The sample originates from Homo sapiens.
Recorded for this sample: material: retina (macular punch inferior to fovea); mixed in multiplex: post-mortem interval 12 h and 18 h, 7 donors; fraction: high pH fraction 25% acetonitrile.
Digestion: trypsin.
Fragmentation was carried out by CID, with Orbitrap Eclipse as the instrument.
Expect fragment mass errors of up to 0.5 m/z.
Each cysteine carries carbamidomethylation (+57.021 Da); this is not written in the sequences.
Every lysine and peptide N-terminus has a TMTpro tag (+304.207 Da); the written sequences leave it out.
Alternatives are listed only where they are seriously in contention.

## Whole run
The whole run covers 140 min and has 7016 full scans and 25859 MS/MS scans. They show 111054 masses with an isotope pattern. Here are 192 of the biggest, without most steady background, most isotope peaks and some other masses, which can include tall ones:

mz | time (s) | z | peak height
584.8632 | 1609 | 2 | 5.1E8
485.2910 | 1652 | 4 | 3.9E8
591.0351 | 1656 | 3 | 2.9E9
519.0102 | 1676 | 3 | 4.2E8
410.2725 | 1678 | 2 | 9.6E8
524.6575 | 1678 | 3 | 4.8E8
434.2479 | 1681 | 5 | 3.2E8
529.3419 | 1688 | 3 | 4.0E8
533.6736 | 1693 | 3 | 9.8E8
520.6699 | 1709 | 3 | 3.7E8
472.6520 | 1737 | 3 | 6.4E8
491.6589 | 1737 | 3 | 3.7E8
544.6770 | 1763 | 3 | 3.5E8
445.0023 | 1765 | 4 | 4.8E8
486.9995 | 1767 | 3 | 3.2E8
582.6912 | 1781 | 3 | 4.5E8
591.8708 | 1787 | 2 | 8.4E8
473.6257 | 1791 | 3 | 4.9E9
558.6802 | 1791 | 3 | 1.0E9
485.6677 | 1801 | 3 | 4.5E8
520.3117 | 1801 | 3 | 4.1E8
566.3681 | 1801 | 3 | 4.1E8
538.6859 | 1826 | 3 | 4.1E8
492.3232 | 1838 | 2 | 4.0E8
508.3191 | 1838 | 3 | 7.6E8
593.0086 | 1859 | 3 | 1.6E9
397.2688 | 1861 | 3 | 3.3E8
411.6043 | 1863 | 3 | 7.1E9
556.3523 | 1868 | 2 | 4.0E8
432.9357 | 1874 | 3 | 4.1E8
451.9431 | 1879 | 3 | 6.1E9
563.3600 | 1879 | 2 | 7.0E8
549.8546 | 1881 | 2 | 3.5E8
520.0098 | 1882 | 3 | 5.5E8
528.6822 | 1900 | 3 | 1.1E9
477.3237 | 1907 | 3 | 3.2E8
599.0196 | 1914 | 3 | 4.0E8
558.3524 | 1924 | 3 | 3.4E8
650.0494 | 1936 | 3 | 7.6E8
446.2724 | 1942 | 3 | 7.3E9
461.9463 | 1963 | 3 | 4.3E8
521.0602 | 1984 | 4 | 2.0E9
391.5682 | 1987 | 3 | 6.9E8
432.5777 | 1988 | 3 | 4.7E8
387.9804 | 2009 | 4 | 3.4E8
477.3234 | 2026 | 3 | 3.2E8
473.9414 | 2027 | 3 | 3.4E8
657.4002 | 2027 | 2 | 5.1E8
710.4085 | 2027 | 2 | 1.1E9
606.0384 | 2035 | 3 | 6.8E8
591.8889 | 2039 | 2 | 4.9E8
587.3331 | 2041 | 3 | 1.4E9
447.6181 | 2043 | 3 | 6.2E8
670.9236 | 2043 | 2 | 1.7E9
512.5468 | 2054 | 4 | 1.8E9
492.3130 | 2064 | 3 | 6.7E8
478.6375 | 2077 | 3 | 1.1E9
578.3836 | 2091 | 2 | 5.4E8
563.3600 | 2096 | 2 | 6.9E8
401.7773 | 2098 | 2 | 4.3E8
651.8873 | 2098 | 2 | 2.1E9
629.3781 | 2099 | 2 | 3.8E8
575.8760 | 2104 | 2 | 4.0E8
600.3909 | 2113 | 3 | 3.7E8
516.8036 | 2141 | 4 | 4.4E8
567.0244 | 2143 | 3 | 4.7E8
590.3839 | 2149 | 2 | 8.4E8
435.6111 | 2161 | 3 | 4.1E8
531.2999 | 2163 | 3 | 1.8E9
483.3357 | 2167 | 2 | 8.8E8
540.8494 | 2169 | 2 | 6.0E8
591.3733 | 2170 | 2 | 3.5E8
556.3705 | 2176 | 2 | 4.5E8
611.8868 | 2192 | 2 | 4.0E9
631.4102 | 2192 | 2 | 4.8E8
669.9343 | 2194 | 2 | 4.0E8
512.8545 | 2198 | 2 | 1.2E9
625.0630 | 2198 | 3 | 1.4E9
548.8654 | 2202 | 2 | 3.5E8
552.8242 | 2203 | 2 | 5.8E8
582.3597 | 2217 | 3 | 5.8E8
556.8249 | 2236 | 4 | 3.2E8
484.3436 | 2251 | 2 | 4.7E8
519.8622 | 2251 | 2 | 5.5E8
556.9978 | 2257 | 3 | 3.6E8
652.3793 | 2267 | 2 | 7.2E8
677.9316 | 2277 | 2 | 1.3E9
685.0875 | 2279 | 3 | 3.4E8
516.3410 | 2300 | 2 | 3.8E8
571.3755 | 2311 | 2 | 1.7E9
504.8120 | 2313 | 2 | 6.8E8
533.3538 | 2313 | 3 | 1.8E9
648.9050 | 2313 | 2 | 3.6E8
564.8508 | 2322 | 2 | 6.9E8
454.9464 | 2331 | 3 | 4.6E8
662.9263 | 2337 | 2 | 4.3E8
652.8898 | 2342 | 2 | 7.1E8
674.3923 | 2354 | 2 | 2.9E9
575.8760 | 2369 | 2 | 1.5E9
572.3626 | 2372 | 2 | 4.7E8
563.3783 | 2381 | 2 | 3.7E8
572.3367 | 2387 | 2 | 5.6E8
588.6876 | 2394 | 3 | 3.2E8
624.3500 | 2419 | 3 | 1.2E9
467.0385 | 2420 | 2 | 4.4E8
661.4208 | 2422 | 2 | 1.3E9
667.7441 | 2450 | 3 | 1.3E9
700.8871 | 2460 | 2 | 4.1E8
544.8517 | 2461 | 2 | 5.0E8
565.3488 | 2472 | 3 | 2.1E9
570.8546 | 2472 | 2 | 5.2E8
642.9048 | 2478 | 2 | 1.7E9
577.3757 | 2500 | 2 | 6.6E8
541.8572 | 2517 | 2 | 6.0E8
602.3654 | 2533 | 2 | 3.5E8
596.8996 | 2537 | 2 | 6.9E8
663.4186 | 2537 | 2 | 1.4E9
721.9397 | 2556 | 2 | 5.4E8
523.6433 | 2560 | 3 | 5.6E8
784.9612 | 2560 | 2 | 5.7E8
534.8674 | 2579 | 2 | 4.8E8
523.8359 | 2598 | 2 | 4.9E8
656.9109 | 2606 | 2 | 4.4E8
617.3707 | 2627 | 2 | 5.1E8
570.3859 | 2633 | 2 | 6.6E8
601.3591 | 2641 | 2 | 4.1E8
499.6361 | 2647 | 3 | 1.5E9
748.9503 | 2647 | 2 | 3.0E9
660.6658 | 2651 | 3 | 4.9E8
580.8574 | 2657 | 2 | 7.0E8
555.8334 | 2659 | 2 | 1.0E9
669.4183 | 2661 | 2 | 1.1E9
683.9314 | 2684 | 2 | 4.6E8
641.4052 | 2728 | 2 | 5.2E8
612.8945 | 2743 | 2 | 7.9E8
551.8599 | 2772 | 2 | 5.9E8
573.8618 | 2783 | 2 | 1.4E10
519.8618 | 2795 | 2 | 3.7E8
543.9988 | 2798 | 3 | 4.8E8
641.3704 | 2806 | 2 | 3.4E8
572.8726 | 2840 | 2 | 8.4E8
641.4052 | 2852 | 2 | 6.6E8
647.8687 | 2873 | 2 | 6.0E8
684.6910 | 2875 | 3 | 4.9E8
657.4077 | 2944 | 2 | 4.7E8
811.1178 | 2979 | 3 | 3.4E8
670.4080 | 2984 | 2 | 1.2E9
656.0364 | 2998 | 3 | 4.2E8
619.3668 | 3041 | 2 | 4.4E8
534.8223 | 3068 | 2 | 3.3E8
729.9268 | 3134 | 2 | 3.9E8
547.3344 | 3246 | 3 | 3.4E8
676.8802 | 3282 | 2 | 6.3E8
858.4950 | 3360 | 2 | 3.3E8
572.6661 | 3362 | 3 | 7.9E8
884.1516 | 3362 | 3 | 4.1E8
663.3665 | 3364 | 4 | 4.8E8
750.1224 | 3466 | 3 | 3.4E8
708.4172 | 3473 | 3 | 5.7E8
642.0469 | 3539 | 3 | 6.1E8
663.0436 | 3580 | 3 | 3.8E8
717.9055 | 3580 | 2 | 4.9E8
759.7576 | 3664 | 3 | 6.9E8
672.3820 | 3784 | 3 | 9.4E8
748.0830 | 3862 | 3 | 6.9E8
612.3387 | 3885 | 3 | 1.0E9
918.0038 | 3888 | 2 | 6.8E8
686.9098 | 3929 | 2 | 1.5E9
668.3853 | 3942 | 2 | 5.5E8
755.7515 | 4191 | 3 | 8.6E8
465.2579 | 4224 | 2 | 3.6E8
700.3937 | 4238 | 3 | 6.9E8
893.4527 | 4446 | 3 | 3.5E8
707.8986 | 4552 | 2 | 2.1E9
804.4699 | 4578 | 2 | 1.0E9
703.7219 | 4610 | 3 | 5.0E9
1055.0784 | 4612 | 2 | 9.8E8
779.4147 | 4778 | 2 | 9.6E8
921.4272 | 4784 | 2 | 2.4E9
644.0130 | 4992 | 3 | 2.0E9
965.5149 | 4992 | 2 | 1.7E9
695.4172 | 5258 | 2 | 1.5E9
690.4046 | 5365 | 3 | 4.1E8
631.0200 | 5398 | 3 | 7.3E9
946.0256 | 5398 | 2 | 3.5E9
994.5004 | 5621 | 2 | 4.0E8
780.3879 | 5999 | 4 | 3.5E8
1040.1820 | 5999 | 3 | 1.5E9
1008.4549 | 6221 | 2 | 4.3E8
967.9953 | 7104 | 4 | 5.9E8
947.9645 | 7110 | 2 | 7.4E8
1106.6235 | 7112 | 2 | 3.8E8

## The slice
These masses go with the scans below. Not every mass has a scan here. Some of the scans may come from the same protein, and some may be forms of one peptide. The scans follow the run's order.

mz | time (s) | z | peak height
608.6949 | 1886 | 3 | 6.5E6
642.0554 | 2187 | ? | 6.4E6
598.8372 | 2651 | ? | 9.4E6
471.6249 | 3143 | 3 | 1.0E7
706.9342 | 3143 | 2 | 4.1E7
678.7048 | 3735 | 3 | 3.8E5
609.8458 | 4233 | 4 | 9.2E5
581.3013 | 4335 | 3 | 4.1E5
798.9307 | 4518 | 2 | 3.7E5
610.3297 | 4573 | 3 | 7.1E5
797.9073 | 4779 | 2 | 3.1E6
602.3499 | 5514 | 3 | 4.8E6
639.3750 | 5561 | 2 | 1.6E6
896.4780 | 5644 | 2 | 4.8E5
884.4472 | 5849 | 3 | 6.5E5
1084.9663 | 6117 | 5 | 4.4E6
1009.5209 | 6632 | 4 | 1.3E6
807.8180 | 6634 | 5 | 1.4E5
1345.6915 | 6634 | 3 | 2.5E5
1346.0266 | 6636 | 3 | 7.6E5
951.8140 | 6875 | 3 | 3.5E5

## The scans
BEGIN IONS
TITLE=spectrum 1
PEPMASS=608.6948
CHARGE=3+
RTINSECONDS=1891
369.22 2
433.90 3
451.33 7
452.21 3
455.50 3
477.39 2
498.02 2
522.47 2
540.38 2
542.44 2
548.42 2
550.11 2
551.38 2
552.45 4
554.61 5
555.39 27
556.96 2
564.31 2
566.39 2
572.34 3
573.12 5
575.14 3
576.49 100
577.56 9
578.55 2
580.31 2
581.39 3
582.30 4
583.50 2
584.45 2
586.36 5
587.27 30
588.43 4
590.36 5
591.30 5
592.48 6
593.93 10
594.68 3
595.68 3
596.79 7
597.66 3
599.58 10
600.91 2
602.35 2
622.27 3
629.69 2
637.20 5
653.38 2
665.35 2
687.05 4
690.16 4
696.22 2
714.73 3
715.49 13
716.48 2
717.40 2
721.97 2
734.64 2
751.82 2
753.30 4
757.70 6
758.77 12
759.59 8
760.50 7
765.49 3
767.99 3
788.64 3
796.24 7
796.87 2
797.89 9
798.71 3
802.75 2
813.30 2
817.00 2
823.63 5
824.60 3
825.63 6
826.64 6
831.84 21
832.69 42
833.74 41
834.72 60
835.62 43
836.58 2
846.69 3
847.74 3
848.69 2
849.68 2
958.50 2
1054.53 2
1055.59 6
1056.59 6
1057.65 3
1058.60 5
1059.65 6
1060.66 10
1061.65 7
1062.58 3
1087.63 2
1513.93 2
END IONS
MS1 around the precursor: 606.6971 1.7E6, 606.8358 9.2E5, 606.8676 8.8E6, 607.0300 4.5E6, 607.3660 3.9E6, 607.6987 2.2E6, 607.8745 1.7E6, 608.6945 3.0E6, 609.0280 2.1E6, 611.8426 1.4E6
Fragment annotation: 451.33 y1; 552.45 y2; 715.49 y3; 958.50 y5; 1087.63 y6; 555.39 b4(2+); 452.21 y1 M+1; 716.48 y3 M+1
Rank 1: KEQDYTK
How sure: 0.90
Other possibilities: none close
Source protein: Early endosome antigen 1 (EEA1, Q15075)

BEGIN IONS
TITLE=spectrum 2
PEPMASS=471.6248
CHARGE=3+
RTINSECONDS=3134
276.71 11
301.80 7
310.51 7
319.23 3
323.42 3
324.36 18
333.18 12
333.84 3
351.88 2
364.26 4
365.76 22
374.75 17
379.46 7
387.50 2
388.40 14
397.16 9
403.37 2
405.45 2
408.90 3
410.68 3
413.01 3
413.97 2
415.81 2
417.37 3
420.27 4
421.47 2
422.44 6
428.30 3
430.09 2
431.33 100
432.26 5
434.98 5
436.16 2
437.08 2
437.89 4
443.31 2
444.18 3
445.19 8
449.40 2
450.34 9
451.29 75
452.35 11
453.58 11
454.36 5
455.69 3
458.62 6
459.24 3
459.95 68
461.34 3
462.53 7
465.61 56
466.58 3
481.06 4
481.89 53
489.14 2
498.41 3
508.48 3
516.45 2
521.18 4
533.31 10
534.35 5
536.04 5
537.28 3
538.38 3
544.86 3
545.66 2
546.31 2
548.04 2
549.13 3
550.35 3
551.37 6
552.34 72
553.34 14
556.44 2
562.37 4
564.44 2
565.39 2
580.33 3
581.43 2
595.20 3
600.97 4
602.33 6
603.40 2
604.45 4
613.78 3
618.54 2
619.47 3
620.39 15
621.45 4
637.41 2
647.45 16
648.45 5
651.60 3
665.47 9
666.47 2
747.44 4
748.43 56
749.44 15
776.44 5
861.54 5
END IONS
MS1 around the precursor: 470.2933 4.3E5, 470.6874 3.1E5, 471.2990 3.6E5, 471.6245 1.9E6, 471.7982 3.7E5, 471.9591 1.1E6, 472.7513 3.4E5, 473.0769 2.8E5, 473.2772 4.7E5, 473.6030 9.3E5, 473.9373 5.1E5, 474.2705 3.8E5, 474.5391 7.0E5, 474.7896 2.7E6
Fragment annotation: 451.29 y1; 552.34 y2; 276.71 y2(2+); 665.47 y3; 333.18 y3(2+); 397.16 y4(2+); 420.27 b1; 533.31 b2; 620.39 b3; 748.43 b4; 374.75 b4(2+); 861.54 b5; 431.33 b5(2+); 481.89 b6(2+); 647.45 y3-18; 388.40 y4-18(2+); 365.76 b4-18(2+); 465.61 prec-18(3+); 452.35 y1 M+1; 553.34 y2 M+1; 621.45 b3 M+1; 666.47 y3 M+1; 749.44 b4 M+1
Rank 1: DLSQLTK
How sure: 0.95
Other possibilities: none close
Source protein: Glycogen phosphorylase, liver form (PYGL, P06737) (or a close relative)

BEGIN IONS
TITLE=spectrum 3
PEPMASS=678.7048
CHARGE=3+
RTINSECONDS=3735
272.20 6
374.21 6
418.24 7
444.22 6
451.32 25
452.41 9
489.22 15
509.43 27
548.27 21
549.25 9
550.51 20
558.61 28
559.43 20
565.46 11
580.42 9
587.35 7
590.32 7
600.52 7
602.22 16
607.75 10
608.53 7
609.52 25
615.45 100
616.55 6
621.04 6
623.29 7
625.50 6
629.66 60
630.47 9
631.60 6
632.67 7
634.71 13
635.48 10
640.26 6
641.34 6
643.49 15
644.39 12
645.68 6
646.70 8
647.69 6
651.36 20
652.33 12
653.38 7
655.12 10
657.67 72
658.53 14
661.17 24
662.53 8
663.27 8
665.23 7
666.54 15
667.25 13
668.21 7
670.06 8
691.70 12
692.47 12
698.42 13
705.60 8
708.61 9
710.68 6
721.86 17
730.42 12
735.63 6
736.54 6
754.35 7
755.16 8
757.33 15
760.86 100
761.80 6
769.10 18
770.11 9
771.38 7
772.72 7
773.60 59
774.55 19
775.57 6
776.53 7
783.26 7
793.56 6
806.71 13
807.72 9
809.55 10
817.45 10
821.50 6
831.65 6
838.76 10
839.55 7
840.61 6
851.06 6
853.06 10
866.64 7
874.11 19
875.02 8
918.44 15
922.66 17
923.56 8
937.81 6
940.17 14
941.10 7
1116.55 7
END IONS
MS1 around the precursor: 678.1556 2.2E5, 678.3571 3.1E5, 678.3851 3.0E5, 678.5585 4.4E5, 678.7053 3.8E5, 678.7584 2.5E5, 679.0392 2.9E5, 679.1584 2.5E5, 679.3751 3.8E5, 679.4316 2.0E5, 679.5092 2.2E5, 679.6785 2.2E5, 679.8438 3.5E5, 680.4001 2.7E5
Fragment annotation: 489.22 y4; 602.22 y5; 730.42 y6; 817.45 y7; 918.44 y8; 629.66 y11(2+); 663.27 b3; 776.53 b4; 1116.55 b7; 609.52 b8(2+); 773.60 b11(2+); 509.43 y9(2+) or b6(2+)
Rank 1: PM(+15.99)NIQLVTSQIDAQR
How sure: 0.70
Other possibilities: P(+15.99)MNIQLVTSQIDAQR, probability 0.20
Source protein: THO complex subunit 4 (ALYREF, Q86V81)

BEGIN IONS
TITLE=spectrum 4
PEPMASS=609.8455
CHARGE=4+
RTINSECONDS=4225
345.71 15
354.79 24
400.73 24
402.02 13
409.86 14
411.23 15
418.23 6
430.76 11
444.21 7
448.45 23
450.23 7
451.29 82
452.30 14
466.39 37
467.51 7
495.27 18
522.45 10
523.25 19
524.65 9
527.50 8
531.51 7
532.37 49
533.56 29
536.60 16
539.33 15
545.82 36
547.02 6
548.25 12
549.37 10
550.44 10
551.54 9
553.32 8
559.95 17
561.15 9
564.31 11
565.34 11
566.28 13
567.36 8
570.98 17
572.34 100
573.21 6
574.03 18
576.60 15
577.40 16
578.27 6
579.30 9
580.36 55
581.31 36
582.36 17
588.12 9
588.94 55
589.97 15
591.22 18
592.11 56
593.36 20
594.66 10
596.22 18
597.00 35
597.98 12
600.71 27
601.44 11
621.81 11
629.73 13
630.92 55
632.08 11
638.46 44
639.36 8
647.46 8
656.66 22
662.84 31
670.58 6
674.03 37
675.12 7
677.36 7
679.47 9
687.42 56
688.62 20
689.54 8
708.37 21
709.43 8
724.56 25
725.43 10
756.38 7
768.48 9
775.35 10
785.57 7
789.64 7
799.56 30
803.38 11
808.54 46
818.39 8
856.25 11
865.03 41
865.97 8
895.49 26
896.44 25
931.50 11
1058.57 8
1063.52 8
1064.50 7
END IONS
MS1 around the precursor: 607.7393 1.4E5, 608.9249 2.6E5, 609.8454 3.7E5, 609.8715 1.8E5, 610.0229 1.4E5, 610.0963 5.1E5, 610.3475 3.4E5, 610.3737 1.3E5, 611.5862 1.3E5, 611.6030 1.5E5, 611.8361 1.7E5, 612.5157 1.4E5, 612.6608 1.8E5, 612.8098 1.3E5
Fragment annotation: 451.29 y1; 580.36 y2; 708.37 y3; 1063.52 y6; 532.37 y6(2+); 588.94 y7(2+); 638.46 y8(2+); 674.03 y9(2+); 724.56 y10(2+); 418.23 b1; 545.82 b8(2+); 630.92 b10(2+); 687.42 b11(2+); 808.54 b13(2+); 865.03 b14(2+); 785.57 b5-18; 572.34 b9-18(2+); 803.38 b5 or y4-18; 452.30 y1 M+1; 709.43 y3 M+1
Rank 1: IQAGEGETAVLNQLQEK
How sure: 0.99
Other possibilities: none close
Source protein: Early endosome antigen 1 (EEA1, Q15075)

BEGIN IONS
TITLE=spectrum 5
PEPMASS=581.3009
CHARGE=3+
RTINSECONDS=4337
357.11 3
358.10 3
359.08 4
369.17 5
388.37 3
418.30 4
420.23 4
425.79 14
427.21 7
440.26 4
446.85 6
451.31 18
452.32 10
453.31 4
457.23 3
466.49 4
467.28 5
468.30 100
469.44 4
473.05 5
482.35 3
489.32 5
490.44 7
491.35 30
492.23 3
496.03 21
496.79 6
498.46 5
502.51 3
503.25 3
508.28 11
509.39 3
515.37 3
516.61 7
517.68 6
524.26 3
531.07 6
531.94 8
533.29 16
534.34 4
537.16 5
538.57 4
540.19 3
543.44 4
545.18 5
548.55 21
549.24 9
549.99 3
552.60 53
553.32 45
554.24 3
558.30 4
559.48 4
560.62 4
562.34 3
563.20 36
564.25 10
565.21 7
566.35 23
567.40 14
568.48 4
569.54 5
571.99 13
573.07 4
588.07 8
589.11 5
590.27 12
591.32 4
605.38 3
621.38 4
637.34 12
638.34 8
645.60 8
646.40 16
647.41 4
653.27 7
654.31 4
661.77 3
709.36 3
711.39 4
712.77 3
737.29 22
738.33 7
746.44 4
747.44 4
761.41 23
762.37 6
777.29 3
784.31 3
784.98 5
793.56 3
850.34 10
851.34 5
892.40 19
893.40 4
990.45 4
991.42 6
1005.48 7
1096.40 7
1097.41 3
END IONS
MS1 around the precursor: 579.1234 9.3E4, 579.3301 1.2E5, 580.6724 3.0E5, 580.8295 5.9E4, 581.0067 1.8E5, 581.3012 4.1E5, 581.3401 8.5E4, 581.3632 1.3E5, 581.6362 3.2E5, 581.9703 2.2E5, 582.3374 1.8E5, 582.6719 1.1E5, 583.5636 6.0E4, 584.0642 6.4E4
Fragment annotation: 427.21 y3; 590.27 y4; 737.29 y5; 850.34 y6; 425.79 y6(2+); 491.35 y7(2+); 1096.40 y8; 548.55 y8(2+); 420.23 b1; 533.29 b2; 646.40 b3; 761.41 b4; 892.40 b5; 1005.48 b6; 534.34 b2 M+1; 591.32 y4 M+1; 647.41 b3 M+1; 738.33 y5 M+1; 762.37 b4 M+1; 851.34 y6 M+1; 893.40 b5 M+1; 1097.41 y8 M+1
Rank 1: DIIN(+0.98)MLFYHDR
How sure: 0.99
Other possibilities: none close
Source protein: Glycogen phosphorylase, liver form (PYGL, P06737)

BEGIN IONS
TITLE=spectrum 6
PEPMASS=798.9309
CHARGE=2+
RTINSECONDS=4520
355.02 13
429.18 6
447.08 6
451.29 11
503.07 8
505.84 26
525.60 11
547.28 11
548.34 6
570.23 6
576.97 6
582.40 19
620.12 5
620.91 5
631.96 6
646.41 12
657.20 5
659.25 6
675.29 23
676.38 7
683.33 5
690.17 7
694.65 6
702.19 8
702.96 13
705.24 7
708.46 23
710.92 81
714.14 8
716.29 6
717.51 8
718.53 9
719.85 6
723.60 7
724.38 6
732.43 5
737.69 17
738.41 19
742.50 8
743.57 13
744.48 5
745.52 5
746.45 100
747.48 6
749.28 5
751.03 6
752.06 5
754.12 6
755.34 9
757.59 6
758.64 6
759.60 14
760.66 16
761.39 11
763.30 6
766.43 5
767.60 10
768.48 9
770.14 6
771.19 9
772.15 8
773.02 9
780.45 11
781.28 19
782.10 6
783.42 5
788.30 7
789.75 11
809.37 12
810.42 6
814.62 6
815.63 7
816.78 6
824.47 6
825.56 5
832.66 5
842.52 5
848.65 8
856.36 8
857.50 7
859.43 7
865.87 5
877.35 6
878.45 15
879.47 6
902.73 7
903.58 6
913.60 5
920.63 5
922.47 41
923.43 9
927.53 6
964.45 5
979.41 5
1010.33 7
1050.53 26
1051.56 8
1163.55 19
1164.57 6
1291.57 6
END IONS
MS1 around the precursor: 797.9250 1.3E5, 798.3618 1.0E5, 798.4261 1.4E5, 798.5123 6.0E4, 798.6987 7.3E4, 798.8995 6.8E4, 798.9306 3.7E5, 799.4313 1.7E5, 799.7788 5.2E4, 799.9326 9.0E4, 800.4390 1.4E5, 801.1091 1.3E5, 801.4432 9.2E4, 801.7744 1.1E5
Fragment annotation: 547.28 y5; 675.29 y7; 788.30 y8; 859.43 y9; 738.41 b4; 809.37 b5; 922.47 b6; 979.41 b7; 1050.53 b8; 1163.55 b9; 657.20 y7-18; 789.75 prec-18(2+); 676.38 y7 M+1; 810.42 b5 M+1; 923.43 b6 M+1; 1051.56 b8 M+1; 1164.57 b9 M+1
Rank 1: FQSAAIGALQEAS
How sure: 0.99
Other possibilities: none close
Source protein: Histone H3.3 (H3-3A, P84243) (or a close relative)

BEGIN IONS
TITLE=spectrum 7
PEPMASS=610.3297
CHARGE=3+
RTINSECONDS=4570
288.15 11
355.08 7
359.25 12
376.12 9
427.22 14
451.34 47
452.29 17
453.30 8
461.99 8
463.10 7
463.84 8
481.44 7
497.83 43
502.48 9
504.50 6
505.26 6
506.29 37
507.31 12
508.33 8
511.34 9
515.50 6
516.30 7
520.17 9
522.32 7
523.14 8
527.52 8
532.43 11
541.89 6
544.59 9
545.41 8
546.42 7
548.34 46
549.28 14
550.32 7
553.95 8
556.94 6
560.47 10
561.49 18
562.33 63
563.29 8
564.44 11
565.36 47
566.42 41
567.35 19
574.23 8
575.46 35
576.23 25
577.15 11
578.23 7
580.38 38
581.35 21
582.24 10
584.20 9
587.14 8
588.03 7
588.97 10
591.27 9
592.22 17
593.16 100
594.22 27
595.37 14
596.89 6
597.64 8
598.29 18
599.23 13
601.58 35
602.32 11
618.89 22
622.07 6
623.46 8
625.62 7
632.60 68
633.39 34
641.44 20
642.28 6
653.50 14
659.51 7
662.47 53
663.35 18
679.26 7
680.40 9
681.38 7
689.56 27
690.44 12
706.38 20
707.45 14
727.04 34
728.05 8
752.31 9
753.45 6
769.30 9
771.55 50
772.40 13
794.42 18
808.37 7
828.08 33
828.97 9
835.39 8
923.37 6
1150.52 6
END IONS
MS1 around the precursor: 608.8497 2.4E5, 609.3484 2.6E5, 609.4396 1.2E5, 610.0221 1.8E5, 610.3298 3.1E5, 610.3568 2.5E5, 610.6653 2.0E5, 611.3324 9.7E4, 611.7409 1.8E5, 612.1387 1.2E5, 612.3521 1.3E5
Fragment annotation: 288.15 y2; 359.25 y3; 506.29 y4; 706.38 y6; 835.39 y7; 511.34 y9(2+); 641.44 y11(2+); 548.34 b3; 808.37 b5; 923.37 b6; 497.83 b7(2+); 562.33 b8(2+); 618.89 b9(2+); 662.47 b10(2+); 771.55 b12(2+); 828.08 b13(2+); 653.50 b10-18(2+); 727.04 b11-18(2+); 593.16 y5 or y10(2+); 507.31 y4 M+1; 549.28 b3 M+1
Rank 1: GSVPYDAELSFALR
How sure: 0.99
Other possibilities: none close
Source protein: Alpha-1-syntrophin (SNTA1, Q13424)

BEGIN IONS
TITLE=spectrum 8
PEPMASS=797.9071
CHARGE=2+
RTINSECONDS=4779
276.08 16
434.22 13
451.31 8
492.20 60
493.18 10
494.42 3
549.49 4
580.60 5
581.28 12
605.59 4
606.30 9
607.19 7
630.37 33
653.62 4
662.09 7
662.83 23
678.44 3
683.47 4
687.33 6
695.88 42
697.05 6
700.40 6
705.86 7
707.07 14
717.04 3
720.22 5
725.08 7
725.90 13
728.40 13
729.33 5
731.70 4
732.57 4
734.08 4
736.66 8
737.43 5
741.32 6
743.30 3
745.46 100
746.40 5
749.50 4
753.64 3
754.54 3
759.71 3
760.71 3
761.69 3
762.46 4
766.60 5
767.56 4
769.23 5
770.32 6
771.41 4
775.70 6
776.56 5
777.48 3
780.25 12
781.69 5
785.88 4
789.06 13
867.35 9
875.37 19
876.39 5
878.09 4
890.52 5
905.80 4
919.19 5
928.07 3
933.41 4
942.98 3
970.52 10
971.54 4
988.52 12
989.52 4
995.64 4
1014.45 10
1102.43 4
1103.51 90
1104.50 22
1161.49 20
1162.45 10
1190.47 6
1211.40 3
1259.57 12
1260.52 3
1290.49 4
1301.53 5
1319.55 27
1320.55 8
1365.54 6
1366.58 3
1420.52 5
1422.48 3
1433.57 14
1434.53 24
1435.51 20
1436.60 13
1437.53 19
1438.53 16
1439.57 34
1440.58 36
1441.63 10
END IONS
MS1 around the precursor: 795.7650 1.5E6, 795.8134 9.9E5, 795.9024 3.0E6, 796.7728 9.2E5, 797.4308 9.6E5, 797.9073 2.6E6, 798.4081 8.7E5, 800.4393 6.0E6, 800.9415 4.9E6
Fragment annotation: 276.08 y2; 492.20 y4; 720.22 y6; 867.35 y7; 1014.45 y8; 1161.49 y9; 434.22 b1; 581.28 b2; 728.40 b3; 875.37 b4; 988.52 b5; 1103.51 b6; 1190.47 b7; 1319.55 b8; 970.52 b5-18; 1301.53 b8-18; 700.40 a3; 789.06 prec-18(2+); 493.18 y4 M+1; 729.33 b3 M+1; 876.39 b4 M+1; 971.54 b5-18 M+1; 989.52 b5 M+1; 1104.50 b6 M+1; 1162.45 y9 M+1; 1320.55 b8 M+1
Rank 1: EFFFLDSETR
How sure: 0.99
Other possibilities: none close
Source protein: FERM and PDZ domain-containing protein 2 (FRMPD2, Q68DX3)

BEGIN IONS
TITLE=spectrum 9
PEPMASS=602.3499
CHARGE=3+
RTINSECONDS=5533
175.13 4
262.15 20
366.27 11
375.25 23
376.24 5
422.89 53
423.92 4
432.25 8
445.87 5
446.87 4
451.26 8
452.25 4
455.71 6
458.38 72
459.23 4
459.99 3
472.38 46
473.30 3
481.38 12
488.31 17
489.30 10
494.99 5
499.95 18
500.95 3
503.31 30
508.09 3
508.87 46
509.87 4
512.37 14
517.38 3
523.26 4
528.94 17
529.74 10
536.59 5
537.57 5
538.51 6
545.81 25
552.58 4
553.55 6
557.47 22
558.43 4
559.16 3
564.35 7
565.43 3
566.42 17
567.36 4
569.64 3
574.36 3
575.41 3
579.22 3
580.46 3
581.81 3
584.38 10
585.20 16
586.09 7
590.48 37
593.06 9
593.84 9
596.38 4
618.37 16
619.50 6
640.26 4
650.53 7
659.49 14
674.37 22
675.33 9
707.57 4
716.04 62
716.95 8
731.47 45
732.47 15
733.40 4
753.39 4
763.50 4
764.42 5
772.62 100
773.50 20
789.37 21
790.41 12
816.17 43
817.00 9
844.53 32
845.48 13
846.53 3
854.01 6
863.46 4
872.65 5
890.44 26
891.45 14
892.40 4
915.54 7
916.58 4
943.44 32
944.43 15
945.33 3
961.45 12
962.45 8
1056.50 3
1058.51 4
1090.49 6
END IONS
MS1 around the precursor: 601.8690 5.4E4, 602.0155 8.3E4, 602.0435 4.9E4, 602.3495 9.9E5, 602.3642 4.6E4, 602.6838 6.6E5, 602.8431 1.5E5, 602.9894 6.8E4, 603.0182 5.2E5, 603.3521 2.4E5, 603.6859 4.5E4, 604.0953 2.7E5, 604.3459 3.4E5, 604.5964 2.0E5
Fragment annotation: 175.13 y1; 262.15 y2; 375.25 y3; 488.31 y4; 674.37 y6; 789.37 y7; 890.44 y8; 445.87 y8(2+); 961.45 y9; 481.38 y9(2+); 503.31 b2; 618.37 b3; 731.47 b4; 366.27 b4(2+); 844.53 b5; 422.89 b5(2+); 915.54 b6; 458.38 b6(2+); 508.87 b7(2+); 566.42 b8(2+); 659.49 b10(2+); 716.04 b11(2+); 772.62 b12(2+); 816.17 b13(2+); 472.38 y9-18(2+); 528.94 y10-18(2+); 499.95 b7-18(2+); 557.47 b8-18(2+); 593.06 b9-18(2+); 590.48 a3; 619.50 b3 M+1; 675.33 y6 M+1; 732.47 b4 M+1; 790.41 y7 M+1; 845.48 b5 M+1; 891.45 y8 M+1; 916.58 b6 M+1; 962.45 y9 M+1
Rank 1: VVDLLATDADIISR
How sure: 0.99
Other possibilities: none close
Source protein: Adenylosuccinate synthetase isozyme 1 (ADSS1, Q8N142)

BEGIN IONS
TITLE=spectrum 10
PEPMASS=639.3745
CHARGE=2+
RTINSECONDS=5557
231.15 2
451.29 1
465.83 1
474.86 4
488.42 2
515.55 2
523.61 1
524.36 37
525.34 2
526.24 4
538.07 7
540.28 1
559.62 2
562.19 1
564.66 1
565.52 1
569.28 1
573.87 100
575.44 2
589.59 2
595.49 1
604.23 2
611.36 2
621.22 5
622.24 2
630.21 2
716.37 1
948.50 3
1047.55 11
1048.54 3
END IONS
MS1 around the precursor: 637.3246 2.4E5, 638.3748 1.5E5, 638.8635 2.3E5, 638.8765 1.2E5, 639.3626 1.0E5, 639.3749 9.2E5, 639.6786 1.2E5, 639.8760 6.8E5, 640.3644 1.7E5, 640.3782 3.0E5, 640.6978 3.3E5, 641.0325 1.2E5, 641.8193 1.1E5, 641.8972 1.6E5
Fragment annotation: 231.15 y2; 948.50 b5; 1047.55 b6; 630.21 prec-18(2+); 1048.54 b6 M+1
Rank 1: WIDTQVVL
How sure: 0.65
Other possibilities: WLDTQVVL, probability 0.15; something else, probability 0.20
Source protein: Glycogen phosphorylase, liver form (PYGL, P06737) (or a close relative)

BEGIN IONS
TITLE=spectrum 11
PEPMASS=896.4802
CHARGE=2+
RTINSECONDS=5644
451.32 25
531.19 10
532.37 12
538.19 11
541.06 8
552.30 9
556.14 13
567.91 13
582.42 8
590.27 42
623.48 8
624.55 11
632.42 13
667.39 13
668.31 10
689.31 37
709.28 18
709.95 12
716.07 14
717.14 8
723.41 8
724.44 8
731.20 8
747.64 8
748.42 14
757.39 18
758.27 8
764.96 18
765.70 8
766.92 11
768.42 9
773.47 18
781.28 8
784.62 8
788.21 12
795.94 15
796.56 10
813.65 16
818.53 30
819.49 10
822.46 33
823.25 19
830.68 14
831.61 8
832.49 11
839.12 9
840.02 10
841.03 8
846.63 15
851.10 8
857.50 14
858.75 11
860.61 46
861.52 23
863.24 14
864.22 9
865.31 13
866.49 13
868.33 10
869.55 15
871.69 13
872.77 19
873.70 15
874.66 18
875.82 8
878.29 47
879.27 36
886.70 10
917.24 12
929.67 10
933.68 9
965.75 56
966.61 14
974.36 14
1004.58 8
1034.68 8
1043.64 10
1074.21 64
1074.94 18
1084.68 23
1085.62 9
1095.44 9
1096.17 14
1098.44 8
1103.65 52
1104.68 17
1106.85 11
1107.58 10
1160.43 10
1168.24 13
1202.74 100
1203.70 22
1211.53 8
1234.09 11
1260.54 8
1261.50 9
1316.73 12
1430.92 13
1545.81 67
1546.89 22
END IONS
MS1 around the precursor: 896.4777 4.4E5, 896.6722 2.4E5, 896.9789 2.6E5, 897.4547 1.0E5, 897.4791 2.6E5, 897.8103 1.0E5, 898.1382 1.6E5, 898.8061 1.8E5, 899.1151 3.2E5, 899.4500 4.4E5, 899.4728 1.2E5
Fragment annotation: 590.27 y5; 689.31 y6; 974.36 y9; 1160.43 y11; 1261.50 y12; 632.42 b3; 818.53 b5; 1004.58 b7; 1103.65 b8; 1202.74 b9; 1316.73 b10; 1430.92 b11; 1545.81 b12; 819.49 b5 M+1; 1104.68 b8 M+1; 1203.70 b9 M+1; 1546.89 b12 M+1
Rank 1: LITSVADVVNNDPM
How sure: 0.99
Other possibilities: none close
Source protein: Glycogen phosphorylase, liver form (PYGL, P06737)

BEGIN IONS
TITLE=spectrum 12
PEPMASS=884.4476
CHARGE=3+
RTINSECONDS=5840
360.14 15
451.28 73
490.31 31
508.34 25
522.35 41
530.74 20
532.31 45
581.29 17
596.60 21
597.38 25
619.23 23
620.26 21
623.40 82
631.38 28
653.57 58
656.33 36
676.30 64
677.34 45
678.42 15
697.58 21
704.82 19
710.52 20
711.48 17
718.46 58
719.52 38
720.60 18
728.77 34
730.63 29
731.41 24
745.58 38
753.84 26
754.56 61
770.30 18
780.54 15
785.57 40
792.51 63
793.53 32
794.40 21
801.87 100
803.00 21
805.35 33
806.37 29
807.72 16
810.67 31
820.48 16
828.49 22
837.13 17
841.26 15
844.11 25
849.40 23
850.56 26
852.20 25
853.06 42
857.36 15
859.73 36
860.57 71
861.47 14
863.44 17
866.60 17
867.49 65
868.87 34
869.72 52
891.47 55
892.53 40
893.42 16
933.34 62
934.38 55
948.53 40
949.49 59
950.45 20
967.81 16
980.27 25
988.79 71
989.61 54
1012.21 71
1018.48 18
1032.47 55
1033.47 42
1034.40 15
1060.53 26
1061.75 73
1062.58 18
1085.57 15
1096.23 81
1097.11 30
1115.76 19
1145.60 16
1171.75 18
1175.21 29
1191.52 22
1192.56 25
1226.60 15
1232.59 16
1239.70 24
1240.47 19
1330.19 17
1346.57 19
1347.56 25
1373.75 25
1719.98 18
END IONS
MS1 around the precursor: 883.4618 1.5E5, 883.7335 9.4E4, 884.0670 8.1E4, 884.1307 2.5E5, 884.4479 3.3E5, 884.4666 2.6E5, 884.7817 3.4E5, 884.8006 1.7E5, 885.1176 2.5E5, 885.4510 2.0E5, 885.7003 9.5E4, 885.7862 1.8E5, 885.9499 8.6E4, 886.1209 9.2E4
Fragment annotation: 490.31 y3; 619.23 y4; 676.30 y5; 805.35 y6; 933.34 y7; 1032.47 y8; 1145.60 y9; 1232.59 y10; 1346.57 y11; 730.63 y12(2+); 792.51 b5; 891.47 b6; 948.53 b7; 1192.56 b9; 653.57 b10(2+); 710.52 b11(2+); 753.84 b12(2+); 810.67 b13(2+); 988.79 b16(2+); 863.44 a6; 793.53 b5 M+1; 892.53 b6 M+1; 1033.47 y8 M+1
Rank 1: GTDVDVGPFLNSLVQEGEWER
How sure: 0.99
Other possibilities: none close
Source protein: GATOR2 complex protein MIOS (MIOS, Q9NXC5)

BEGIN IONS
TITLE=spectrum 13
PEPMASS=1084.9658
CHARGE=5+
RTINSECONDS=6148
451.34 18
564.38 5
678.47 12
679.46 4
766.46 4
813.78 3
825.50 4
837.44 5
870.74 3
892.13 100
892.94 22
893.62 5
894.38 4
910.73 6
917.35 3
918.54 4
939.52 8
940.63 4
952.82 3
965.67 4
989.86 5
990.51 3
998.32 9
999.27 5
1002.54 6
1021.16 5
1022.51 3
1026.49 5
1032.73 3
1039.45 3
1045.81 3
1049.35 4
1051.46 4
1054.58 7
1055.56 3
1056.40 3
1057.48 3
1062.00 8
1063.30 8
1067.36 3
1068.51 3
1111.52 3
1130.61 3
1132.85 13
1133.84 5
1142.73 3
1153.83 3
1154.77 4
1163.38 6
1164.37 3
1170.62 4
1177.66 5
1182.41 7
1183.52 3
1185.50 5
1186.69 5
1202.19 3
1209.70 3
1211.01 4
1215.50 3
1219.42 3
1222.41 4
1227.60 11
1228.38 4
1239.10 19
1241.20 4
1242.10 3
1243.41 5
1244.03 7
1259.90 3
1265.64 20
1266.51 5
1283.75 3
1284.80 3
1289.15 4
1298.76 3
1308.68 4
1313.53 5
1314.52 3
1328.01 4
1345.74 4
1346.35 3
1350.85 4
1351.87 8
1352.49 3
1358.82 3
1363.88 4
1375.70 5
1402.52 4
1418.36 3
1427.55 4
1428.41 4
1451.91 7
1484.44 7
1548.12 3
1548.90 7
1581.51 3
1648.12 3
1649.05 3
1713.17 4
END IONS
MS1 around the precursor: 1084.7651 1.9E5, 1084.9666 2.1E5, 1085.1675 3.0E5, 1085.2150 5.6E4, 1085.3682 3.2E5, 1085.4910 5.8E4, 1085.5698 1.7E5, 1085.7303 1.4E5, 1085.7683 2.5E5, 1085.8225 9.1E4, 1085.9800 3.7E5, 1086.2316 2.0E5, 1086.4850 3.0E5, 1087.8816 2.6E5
Fragment annotation: 451.34 y1; 564.38 y2; 678.47 y3; 825.50 y4; 939.52 y5; 1227.60 y18(2+); 766.46 b4; 1022.51 b6; 892.13 b10(2+); 998.32 b12(2+); 1132.85 b15(2+); 679.46 y3 M+1
Rank 1: YQGLQQQEAKPDGLVTDSSAELQSLEQQLEEAQTENFNIK as its M+1 isotope
How sure: 0.85
Other possibilities: something else, probability 0.15
Source protein: Early endosome antigen 1 (EEA1, Q15075)

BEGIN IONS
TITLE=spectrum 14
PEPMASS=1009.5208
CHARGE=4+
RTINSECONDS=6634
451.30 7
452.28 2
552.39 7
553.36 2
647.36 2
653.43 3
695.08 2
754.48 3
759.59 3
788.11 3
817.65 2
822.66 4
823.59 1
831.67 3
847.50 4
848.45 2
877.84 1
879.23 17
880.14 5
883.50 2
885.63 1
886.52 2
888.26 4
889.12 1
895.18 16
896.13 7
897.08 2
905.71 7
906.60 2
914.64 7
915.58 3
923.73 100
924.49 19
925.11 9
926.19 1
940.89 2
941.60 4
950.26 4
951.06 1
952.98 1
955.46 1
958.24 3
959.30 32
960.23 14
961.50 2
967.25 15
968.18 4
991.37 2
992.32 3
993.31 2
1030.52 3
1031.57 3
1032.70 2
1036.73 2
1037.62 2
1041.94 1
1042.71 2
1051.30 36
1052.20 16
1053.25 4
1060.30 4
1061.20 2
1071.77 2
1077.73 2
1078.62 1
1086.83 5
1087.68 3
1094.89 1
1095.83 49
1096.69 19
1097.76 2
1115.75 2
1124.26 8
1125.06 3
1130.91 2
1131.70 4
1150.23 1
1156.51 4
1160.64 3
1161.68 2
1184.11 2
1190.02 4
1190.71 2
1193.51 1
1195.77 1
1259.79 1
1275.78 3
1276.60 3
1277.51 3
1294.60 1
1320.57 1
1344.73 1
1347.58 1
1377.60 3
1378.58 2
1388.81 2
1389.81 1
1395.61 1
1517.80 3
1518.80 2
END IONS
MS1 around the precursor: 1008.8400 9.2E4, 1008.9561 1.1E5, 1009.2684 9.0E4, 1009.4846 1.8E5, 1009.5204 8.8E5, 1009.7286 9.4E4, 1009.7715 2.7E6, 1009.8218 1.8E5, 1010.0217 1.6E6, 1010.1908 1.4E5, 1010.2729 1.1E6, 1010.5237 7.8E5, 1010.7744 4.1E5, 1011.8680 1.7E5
Fragment annotation: 451.30 y1; 552.39 y2; 653.43 y3; 754.48 y4; 1030.52 y6; 895.18 y13(2+); 959.30 y15(2+); 847.50 b5; 1031.57 b7; 1160.64 b8; 1275.78 b9; 1517.80 b11; 967.25 b16(2+); 1060.30 b18(2+); 1124.26 b20(2+); 1051.30 b18-18(2+); 923.73 y14(2+) or b15(2+); 1095.83 y18(2+) or b19(2+); 452.28 y1 M+1; 553.36 y2 M+1; 848.45 b5 M+1; 1032.70 b7 M+1; 1161.68 b8 M+1; 1276.60 b9 M+1; 1518.80 b11 M+1
Rank 1: ENVSILAEDLEGSLASSVAGPNSESMIFETTTK
How sure: 0.99
Other possibilities: none close
Source protein: Nuclear pore complex protein Nup133 (NUP133, Q8WUM0)

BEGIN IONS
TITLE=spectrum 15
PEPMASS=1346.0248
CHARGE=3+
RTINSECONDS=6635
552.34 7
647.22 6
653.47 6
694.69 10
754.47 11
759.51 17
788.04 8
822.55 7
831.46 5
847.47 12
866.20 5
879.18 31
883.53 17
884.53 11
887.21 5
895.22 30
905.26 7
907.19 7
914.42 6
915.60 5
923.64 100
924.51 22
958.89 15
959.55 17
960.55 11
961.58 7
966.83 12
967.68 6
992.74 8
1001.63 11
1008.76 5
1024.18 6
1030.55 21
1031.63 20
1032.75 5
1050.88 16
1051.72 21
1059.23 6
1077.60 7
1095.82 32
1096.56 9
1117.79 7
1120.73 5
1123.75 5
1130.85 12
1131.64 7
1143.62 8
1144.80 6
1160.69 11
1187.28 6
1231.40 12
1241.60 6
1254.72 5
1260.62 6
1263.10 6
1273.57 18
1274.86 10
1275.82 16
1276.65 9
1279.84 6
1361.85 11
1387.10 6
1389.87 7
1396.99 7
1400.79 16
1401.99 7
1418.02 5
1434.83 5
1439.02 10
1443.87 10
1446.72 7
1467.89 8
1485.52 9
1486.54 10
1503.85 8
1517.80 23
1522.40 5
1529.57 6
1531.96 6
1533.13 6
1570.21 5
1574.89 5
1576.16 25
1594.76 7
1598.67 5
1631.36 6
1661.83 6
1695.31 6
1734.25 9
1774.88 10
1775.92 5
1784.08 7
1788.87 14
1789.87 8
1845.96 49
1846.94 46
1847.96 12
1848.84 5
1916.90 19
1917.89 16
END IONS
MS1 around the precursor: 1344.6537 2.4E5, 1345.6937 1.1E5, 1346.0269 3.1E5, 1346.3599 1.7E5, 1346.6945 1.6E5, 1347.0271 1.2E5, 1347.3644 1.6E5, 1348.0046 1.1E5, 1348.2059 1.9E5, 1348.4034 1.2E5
Fragment annotation: 552.34 y2; 653.47 y3; 754.47 y4; 883.53 y5; 1030.55 y6; 1361.85 y9; 1788.87 y13; 895.22 y13(2+); 1916.90 y15; 1231.40 y21(2+); 1594.76 y28(2+); 647.22 b3; 847.47 b5; 1160.69 b8; 1275.82 b9; 1517.80 b11; 759.51 b11(2+); 1574.89 b12; 1661.83 b13; 1774.88 b14; 1273.57 b23(2+); 1446.72 b26(2+); 1001.63 b17-18(2+); 923.64 y14(2+) or b15(2+); 1095.82 y18(2+) or b19(2+); 1845.96 y14 or b15; 884.53 y5 M+1; 1276.65 b9 M+1; 1775.92 b14 M+1; 1789.87 y13 M+1; 1917.89 y15 M+1
Rank 1: ENVSILAEDLEGSLASSVAGPNSESMIFETTTK as its M+1 isotope
How sure: 0.80
Other possibilities: ENVSILAEDLEGSLASSVAGPN(+0.98)SESMIFETTTK, probability 0.10; something else, probability 0.10
Source protein: Nuclear pore complex protein Nup133 (NUP133, Q8WUM0)

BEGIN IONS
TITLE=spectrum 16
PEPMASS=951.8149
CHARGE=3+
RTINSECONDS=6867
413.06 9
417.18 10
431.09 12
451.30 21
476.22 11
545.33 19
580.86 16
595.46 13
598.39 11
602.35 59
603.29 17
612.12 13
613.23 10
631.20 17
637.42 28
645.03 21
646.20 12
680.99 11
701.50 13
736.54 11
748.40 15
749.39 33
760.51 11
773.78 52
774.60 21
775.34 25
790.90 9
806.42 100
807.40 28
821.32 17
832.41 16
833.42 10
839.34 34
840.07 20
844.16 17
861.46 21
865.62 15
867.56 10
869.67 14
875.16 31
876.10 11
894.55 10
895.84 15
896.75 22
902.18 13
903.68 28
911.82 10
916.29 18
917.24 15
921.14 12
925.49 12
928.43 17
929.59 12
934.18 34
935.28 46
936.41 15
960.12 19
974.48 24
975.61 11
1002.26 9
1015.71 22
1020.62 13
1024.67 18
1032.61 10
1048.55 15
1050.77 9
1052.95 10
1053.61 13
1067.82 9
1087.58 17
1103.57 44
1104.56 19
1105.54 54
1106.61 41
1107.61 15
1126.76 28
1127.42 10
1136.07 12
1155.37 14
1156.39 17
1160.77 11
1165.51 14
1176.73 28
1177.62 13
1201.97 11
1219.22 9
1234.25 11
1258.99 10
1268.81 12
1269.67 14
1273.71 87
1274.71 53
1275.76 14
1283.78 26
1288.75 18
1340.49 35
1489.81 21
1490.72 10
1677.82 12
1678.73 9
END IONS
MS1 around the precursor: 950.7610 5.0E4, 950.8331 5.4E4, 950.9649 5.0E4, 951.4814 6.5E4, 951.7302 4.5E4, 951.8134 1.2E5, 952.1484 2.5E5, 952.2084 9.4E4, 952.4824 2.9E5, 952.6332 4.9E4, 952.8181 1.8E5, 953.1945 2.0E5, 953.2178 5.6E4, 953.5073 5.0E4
Fragment annotation: 417.18 y3; 545.33 y4; 602.35 y5; 749.39 y6; 806.42 y7; 935.28 y8; 1048.55 y9; 1105.54 y10; 1176.73 y11; 790.90 y15(2+); 748.40 b5; 861.46 b6; 974.48 b7; 1103.57 b8; 1273.71 b10; 1489.81 b12; 773.78 b13(2+); 1677.82 b14; 839.34 b14(2+); 875.16 b15(2+); 903.68 b16(2+); 960.12 b17(2+); 1024.67 b18(2+); 1126.76 b20(2+); 1219.22 b22(2+); 1283.78 b23(2+); 1340.49 b24(2+); 1087.58 y10-18; 736.54 b12-18(2+); 894.55 b16-18(2+); 603.29 y5 M+1; 807.40 y7 M+1; 936.41 y8 M+1; 975.61 b7 M+1; 1104.56 b8 M+1; 1106.61 y10 M+1; 1177.62 y11 M+1; 1274.71 b10 M+1; 1490.72 b12 M+1; 1678.73 b14 M+1
Rank 1: EGAGELLEGISEGMAGLEGFGQELR
How sure: 0.99
Other possibilities: none close
Source protein: FHF complex subunit HOOK-interacting protein 1B (FHIP1B, Q8N612)

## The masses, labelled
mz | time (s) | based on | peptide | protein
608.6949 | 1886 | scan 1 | KEQDYTK | EEA1
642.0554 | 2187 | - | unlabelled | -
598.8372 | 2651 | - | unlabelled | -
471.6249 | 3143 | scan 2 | DLSQLTK | PYGL (or a close relative)
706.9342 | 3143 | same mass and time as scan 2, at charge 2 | DLSQLTK | PYGL (or a close relative)
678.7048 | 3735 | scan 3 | PM(+15.99)NIQLVTSQIDAQR (site uncertain) | ALYREF
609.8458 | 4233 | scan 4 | IQAGEGETAVLNQLQEK | EEA1
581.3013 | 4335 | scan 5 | DIIN(+0.98)MLFYHDR | PYGL
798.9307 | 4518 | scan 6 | FQSAAIGALQEAS | H3-3A (or a close relative)
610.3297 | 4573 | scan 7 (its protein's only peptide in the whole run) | GSVPYDAELSFALR | SNTA1 (rests on one peptide)
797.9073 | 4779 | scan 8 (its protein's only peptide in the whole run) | EFFFLDSETR | FRMPD2 (rests on one peptide)
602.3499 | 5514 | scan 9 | VVDLLATDADIISR | ADSS1
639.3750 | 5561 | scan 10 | WIDTQVVL (I or L uncertain) | PYGL (or a close relative)
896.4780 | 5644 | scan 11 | LITSVADVVNNDPM | PYGL
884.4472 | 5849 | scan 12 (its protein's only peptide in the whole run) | GTDVDVGPFLNSLVQEGEWER | MIOS (rests on one peptide)
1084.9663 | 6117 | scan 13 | YQGLQQQEAKPDGLVTDSSAELQSLEQQLEEAQTENFNIK as its M+1 isotope | EEA1
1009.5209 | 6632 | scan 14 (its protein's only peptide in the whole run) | ENVSILAEDLEGSLASSVAGPNSESMIFETTTK | NUP133 (rests on one peptide)
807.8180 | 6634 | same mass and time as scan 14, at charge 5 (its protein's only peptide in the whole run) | ENVSILAEDLEGSLASSVAGPNSESMIFETTTK | NUP133 (rests on one peptide)
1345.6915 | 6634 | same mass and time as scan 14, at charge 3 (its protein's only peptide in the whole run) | ENVSILAEDLEGSLASSVAGPNSESMIFETTTK | NUP133 (rests on one peptide)
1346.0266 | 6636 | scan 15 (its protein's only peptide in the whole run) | ENVSILAEDLEGSLASSVAGPNSESMIFETTTK as its M+1 isotope (uncertain) | NUP133 (rests on one peptide)
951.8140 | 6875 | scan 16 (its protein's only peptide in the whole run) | EGAGELLEGISEGMAGLEGFGQELR | FHIP1B (rests on one peptide)

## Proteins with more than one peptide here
- Scans 1, 4 and 13: 3 peptides of Early endosome antigen 1 (EEA1, Q15075). These scans cover residues 116-155, 314-320 and 553-569 of its 1411 residues.
- Scans 2, 5, 10 and 11: 4 peptides of Glycogen phosphorylase, liver form (PYGL, P06737). These scans cover residues 216-223, 515-521, 623-636 and 761-771 of its 847 residues. 2 of the peptides could also come from a close relative.